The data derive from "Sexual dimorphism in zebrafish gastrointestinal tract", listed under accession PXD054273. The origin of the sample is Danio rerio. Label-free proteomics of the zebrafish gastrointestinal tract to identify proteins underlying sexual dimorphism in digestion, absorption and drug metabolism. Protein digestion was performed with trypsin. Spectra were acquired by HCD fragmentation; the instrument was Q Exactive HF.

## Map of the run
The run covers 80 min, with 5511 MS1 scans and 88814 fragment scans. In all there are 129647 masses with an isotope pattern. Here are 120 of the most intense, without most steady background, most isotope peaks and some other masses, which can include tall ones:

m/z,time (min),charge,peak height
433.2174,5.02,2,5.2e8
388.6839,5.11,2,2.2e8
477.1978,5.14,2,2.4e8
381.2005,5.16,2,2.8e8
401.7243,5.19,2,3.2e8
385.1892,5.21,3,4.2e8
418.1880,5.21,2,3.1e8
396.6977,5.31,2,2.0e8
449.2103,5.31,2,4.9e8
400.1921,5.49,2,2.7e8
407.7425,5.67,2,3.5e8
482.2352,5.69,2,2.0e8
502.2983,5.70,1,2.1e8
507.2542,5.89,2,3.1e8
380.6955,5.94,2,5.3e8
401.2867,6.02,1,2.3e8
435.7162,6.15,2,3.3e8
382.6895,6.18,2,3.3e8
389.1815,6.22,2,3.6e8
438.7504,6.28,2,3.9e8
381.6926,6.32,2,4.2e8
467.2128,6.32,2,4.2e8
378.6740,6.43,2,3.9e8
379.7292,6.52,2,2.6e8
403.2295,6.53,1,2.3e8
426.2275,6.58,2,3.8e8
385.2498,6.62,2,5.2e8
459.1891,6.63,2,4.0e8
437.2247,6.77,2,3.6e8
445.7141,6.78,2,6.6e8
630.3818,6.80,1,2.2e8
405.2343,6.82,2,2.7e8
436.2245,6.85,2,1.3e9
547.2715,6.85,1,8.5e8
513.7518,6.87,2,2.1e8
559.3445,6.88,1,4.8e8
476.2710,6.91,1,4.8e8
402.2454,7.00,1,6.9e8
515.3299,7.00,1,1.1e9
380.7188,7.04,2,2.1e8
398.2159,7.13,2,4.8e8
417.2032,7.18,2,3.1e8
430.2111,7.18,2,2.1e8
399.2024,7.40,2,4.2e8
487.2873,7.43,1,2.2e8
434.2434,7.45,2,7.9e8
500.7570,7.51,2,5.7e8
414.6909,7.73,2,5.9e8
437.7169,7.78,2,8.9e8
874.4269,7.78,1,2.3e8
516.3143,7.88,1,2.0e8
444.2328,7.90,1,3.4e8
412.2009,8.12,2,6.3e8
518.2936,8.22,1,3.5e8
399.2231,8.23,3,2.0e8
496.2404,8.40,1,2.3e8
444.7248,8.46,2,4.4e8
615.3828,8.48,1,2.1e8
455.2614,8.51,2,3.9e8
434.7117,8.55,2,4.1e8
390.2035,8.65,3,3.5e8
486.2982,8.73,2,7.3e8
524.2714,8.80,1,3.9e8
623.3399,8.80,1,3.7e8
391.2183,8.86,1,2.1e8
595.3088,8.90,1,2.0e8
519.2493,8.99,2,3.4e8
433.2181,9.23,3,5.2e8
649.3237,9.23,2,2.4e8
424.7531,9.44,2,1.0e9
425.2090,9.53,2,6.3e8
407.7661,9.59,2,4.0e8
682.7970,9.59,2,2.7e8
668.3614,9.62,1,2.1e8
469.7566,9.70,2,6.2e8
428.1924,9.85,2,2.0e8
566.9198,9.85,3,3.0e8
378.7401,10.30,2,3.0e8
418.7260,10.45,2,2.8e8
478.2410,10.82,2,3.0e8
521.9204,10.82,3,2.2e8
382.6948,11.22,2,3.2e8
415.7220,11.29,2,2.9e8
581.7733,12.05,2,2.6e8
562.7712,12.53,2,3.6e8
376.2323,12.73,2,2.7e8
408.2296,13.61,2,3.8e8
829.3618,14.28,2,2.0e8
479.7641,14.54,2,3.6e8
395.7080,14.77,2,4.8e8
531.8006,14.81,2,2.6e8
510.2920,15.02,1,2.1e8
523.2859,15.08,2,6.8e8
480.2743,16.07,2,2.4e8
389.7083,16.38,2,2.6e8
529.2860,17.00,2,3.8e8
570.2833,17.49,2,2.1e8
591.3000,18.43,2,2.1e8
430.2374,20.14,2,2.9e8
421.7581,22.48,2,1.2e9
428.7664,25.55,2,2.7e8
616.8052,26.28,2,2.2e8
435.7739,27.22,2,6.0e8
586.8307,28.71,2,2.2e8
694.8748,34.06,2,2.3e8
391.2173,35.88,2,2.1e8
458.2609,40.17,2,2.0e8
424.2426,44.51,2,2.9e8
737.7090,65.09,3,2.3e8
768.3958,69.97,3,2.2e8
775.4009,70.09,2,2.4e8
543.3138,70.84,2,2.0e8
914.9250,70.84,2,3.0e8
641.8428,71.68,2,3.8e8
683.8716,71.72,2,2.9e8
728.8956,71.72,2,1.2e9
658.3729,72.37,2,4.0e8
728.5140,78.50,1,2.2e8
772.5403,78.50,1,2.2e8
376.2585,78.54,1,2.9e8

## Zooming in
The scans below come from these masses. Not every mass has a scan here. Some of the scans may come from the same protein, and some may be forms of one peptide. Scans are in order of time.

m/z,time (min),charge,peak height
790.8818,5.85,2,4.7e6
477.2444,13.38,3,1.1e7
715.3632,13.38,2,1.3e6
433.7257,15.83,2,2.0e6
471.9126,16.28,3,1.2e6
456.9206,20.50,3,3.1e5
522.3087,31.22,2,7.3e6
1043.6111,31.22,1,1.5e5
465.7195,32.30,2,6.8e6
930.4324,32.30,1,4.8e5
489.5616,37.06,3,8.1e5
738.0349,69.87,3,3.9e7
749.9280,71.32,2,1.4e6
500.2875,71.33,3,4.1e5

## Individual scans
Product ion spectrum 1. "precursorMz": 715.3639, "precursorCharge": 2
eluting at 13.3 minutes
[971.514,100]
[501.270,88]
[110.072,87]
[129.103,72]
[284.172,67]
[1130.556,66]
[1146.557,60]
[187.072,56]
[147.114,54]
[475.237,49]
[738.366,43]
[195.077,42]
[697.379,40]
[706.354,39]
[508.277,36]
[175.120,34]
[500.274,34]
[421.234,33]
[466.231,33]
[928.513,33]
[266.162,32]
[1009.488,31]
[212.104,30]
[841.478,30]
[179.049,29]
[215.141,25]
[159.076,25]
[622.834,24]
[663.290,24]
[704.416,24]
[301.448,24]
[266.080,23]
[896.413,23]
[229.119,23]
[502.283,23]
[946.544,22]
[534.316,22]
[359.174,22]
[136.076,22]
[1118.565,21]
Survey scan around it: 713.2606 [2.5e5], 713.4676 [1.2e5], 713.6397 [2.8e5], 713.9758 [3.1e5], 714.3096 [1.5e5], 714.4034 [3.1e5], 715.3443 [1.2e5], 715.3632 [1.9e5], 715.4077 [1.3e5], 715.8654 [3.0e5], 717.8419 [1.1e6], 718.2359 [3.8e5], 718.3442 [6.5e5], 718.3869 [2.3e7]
Candidates, best first: none found

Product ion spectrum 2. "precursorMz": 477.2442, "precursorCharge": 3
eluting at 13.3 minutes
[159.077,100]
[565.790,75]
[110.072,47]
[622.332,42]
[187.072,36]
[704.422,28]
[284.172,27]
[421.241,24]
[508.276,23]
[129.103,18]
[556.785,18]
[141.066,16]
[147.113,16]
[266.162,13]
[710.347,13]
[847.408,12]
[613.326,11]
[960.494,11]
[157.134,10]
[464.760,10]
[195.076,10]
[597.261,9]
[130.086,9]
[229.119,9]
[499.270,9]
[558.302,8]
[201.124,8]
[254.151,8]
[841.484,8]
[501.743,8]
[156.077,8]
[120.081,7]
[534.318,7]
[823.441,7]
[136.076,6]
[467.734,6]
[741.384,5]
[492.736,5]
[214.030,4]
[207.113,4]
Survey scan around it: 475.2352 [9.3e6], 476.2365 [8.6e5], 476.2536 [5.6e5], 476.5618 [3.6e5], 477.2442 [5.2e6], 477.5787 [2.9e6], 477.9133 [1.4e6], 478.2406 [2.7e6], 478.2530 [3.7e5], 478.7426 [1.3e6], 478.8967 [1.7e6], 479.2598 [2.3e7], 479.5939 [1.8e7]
Candidates, best first: no peptide assigned

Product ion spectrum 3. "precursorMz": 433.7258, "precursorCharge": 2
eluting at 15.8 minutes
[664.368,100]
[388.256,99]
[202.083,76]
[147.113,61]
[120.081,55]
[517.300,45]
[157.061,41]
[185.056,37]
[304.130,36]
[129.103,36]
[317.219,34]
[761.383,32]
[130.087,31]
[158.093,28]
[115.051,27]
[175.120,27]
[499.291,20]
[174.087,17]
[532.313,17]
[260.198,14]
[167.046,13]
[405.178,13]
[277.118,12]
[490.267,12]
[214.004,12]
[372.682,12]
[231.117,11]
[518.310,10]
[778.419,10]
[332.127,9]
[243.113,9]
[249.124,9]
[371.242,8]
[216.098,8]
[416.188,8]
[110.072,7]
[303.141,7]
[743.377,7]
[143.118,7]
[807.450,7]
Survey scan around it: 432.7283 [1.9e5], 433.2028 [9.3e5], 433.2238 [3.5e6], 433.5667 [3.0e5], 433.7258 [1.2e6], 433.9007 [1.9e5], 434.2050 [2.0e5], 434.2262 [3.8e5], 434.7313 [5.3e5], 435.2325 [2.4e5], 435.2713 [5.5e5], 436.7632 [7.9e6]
Candidates, best first:
1. SNFEAGIK selected as M+1 - 0.99
Protein: von Willebrand factor A domain-containing protein 7 isoform X1 (LOC100535144, A0A8M1REV5)
Ion assignments: 120.081 immonium F, 129.103 y_1-H2O, 130.087 y_1-NH3, 147.113 y_1, 174.087 a_2, 185.056 b_2-NH3, 202.083 b_2, 249.124 FE-CO internal, 260.198 y_2, 277.118 FE internal, 317.219 y_3, 332.127 b_3-NH3, 388.256 y_4, 405.178 FEAG internal, 499.291 y_5-H2O, 517.300 y_5, 664.368 y_6, 761.383 y_7-NH3, 778.419 y_7

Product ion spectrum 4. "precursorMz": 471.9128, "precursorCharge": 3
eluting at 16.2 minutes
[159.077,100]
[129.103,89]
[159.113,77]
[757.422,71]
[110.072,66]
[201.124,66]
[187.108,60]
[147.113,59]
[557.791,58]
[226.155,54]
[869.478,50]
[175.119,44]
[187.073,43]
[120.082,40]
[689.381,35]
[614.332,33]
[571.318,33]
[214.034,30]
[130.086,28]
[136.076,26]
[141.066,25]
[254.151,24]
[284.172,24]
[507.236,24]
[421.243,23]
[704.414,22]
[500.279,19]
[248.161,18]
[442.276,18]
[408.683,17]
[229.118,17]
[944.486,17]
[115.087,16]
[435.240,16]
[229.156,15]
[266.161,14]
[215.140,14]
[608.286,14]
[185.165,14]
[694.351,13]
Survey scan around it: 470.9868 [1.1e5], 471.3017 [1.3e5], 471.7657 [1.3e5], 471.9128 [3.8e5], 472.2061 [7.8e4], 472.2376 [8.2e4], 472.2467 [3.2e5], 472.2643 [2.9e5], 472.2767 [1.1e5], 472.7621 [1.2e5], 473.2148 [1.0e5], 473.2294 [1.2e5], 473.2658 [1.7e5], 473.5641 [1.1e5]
Candidates, best first:
1. DAIDASHGLLHHK - 0.99
Protein: von Willebrand factor A domain-containing protein 7 isoform X1 (LOC100535144, A0A8M1REV5)
Ion assignments: 110.072 immonium H, 129.103 y_1-H2O, 130.086 y_1-NH3, 147.113 y_1, 159.077 a_2, 187.073 b_2, 266.161 y_2-H2O, 284.172 y_2, 421.243 y_7++, 500.279 y_9++, 557.791 y_10++, 614.332 y_11++, 704.414 y_6

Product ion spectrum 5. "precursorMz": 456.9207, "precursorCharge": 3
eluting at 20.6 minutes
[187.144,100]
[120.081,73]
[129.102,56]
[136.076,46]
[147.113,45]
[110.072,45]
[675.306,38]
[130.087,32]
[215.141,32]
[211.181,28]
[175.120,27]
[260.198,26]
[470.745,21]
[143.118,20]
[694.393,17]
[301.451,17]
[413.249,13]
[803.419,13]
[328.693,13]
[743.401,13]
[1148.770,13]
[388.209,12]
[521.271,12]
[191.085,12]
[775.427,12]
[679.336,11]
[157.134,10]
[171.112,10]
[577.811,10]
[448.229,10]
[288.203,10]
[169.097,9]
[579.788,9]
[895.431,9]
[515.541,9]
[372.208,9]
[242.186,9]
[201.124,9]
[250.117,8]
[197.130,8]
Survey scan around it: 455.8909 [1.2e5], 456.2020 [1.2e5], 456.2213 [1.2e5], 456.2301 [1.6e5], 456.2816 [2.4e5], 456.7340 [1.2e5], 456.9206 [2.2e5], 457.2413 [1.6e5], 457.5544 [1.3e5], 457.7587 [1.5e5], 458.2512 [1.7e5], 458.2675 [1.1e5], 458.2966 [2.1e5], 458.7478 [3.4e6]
Candidates, best first:
1. TIITHNVNTDLK - 0.98
Protein: von Willebrand factor A domain-containing protein 7 isoform X1 (LOC100535144, A0A8M1REV5)
Ion assignments: 110.072 immonium H, 129.102 y_1-H2O, 130.087 y_1-NH3, 147.113 y_1, 187.144 a_2, 197.130 b_2-H2O, 215.141 b_2, 242.186 y_2-H2O, 260.198 y_2, 470.745 y_8++, 521.271 y_9++, 577.811 y_10++, 803.419 y_7

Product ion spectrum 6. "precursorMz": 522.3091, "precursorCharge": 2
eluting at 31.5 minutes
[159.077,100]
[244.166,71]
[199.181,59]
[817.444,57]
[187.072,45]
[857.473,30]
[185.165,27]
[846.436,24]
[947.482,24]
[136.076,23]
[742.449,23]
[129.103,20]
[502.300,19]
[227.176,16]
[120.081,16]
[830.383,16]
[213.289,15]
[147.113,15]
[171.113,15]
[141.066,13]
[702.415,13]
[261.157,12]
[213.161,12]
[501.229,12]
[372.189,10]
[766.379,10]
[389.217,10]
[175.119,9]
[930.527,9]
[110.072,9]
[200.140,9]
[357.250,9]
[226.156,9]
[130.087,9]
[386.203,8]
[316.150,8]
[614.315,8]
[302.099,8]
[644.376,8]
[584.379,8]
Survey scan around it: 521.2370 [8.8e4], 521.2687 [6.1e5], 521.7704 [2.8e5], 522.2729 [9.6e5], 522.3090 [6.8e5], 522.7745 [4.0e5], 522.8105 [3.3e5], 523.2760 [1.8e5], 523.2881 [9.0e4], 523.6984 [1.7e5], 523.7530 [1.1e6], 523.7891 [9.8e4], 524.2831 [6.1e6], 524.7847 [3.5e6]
Candidates, best first:
1. LLDTVIQNK - 0.99
Protein: von Willebrand factor A domain-containing protein 7 isoform X1 (LOC100535144, A0A8M1REV5)
Ion assignments: 129.103 y_1-H2O, 130.087 y_1-NH3, 147.113 y_1, 199.181 a_2, 227.176 b_2, 261.157 y_2, 316.150 DTV internal, 372.189 y_3-NH3, 389.217 y_3, 502.300 y_4, 702.415 y_6, 817.444 y_7, 930.527 y_8

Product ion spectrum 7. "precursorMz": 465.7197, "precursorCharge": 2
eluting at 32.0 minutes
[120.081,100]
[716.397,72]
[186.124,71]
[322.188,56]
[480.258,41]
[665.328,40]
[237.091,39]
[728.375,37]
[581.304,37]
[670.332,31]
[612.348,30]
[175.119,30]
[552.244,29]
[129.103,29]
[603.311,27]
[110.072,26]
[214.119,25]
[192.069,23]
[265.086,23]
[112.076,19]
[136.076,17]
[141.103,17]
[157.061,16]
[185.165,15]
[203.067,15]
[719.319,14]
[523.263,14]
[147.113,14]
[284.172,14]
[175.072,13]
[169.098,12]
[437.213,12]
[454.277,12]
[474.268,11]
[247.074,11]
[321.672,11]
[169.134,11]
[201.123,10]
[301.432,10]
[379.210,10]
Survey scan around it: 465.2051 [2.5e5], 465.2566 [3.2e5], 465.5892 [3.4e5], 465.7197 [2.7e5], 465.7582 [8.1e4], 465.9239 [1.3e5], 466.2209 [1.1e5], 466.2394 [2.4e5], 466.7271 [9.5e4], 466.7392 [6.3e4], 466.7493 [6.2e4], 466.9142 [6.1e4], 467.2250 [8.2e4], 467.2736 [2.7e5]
Candidates, best first:
1. SDFTTGFR - 0.99
Protein: a variant or close relative of von Willebrand factor A domain-containing protein 7 isoform X1 (LOC100535144, A0A8M1REV5)
Ion assignments: 120.081 immonium F, 175.072 a_2, 175.119 y_1, 203.067 b_2, 322.188 y_2, 379.210 y_3, 480.258 y_4, 581.304 y_5, 728.375 y_6

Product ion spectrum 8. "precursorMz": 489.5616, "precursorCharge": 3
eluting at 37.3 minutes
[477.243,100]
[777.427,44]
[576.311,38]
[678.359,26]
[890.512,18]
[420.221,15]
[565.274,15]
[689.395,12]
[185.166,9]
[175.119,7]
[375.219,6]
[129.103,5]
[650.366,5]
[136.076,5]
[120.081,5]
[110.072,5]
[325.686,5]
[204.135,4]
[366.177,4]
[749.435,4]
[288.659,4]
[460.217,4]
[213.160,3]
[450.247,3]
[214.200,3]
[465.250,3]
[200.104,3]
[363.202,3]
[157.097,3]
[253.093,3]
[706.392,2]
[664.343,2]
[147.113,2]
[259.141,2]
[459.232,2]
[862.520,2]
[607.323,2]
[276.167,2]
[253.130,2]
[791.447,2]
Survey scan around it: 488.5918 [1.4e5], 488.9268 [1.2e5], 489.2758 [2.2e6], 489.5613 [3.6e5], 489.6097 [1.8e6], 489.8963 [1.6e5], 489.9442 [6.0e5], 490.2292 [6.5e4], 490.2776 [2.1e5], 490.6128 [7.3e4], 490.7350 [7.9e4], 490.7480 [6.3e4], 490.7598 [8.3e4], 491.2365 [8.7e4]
Candidates, best first:
1. YHFHSESFLDGK - 0.60
2. another sequence or form - 0.40
Protein: a variant or close relative of von Willebrand factor A domain-containing protein 7 isoform X1 (LOC100535144, A0A8M1REV5), if the peptide is right
Ion assignments: 110.072 immonium H, 120.081 immonium F, 129.103 y_1-H2O, 136.076 immonium Y, 147.113 y_1, 204.135 y_2

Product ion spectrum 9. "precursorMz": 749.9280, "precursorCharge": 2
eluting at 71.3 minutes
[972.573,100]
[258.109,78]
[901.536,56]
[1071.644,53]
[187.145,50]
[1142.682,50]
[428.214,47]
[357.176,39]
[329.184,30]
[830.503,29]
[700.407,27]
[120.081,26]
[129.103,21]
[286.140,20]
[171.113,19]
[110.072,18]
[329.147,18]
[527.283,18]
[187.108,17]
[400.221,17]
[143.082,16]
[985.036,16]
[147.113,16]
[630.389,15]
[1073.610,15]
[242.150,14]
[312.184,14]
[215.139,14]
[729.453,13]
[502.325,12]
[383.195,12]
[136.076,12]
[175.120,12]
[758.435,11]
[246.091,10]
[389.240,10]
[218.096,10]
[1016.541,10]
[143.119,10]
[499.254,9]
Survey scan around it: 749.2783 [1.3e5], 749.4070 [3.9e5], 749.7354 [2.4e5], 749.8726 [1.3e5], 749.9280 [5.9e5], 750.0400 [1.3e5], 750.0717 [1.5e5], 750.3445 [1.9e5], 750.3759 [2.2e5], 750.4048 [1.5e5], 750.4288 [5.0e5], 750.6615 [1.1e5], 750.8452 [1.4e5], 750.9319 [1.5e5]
Candidates, best first:
1. AADVAVAATVQLLEK - 0.99
Protein: von Willebrand factor A domain-containing protein 7 isoform X1 (LOC100535144, A0A8M1REV5)
Ion assignments: 129.103 y_1-H2O, 143.082 b_2, 143.119 VA-CO internal, 147.113 y_1, 171.113 VA internal, 242.150 QL internal, 258.109 b_3, 286.140 ADV internal, 329.184 a_4, 357.176 b_4, 389.240 y_3, 400.221 a_5, 428.214 b_5, 502.325 y_4, 527.283 b_6, 630.389 y_5, 729.453 y_6, 830.503 y_7, 901.536 y_8, 972.573 y_9, 1071.644 y_10, 1142.682 y_11

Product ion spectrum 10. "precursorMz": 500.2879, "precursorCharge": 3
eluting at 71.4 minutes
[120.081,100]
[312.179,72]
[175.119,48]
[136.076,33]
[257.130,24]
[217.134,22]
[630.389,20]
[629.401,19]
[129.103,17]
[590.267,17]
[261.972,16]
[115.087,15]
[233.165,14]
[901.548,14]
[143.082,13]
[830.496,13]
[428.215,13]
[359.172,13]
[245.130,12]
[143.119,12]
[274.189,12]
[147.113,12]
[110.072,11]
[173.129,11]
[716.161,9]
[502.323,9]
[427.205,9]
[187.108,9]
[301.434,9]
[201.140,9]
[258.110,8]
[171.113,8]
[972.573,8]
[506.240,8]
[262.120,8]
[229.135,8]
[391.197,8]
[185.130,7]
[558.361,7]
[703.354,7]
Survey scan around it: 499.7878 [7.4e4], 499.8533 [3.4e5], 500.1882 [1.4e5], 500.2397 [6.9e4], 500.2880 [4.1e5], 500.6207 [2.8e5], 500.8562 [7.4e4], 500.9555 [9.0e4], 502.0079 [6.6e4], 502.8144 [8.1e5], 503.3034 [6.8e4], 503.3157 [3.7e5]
Same neutral mass as scan 9, at another charge and at about the same time. Recurring here: scan 9's b_3, b_5, y_1, y_4, y_5, y_7, y_8 and y_9.
Candidates, best first:
1. AADVAVAATVQLLEK - 0.99
Protein: von Willebrand factor A domain-containing protein 7 isoform X1 (LOC100535144, A0A8M1REV5)
Ion assignments: 115.087 a_2, 129.103 y_1-H2O, 143.082 b_2, 147.113 y_1, 258.110 b_3, 428.215 b_5, 502.323 y_4, 630.389 y_5, 830.496 y_7, 901.548 y_8, 972.573 y_9

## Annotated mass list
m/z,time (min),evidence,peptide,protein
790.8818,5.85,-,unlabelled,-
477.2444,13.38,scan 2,unlabelled,-
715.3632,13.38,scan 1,unlabelled,-
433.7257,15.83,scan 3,SNFEAGIK selected as M+1,von Willebrand factor A domain-containing protein 7 isoform X1 (A0A8M1REV5)
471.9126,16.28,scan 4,DAIDASHGLLHHK,von Willebrand factor A domain-containing protein 7 isoform X1 (A0A8M1REV5)
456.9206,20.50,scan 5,TIITHNVNTDLK,von Willebrand factor A domain-containing protein 7 isoform X1 (A0A8M1REV5)
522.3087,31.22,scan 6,LLDTVIQNK,von Willebrand factor A domain-containing protein 7 isoform X1 (A0A8M1REV5)
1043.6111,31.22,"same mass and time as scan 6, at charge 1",LLDTVIQNK,von Willebrand factor A domain-containing protein 7 isoform X1 (A0A8M1REV5)
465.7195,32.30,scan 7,SDFTTGFR,a variant or close relative of von Willebrand factor A domain-containing protein 7 isoform X1 (A0A8M1REV5)
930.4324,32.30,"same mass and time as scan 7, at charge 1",SDFTTGFR,a variant or close relative of von Willebrand factor A domain-containing protein 7 isoform X1 (A0A8M1REV5)
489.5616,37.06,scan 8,YHFHSESFLDGK (uncertain),"a variant or close relative of von Willebrand factor A domain-containing protein 7 isoform X1 (A0A8M1REV5), if the peptide is right"
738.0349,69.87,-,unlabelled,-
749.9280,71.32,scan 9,AADVAVAATVQLLEK,von Willebrand factor A domain-containing protein 7 isoform X1 (A0A8M1REV5)
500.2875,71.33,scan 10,AADVAVAATVQLLEK,von Willebrand factor A domain-containing protein 7 isoform X1 (A0A8M1REV5)

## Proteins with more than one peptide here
- Scans 3, 4, 5, 6, 7, 9 and 10: 6 peptides of von Willebrand factor A domain-containing protein 7 isoform X1 (LOC100535144, A0A8M1REV5) or of its close relatives. Scan 8 may belong here too.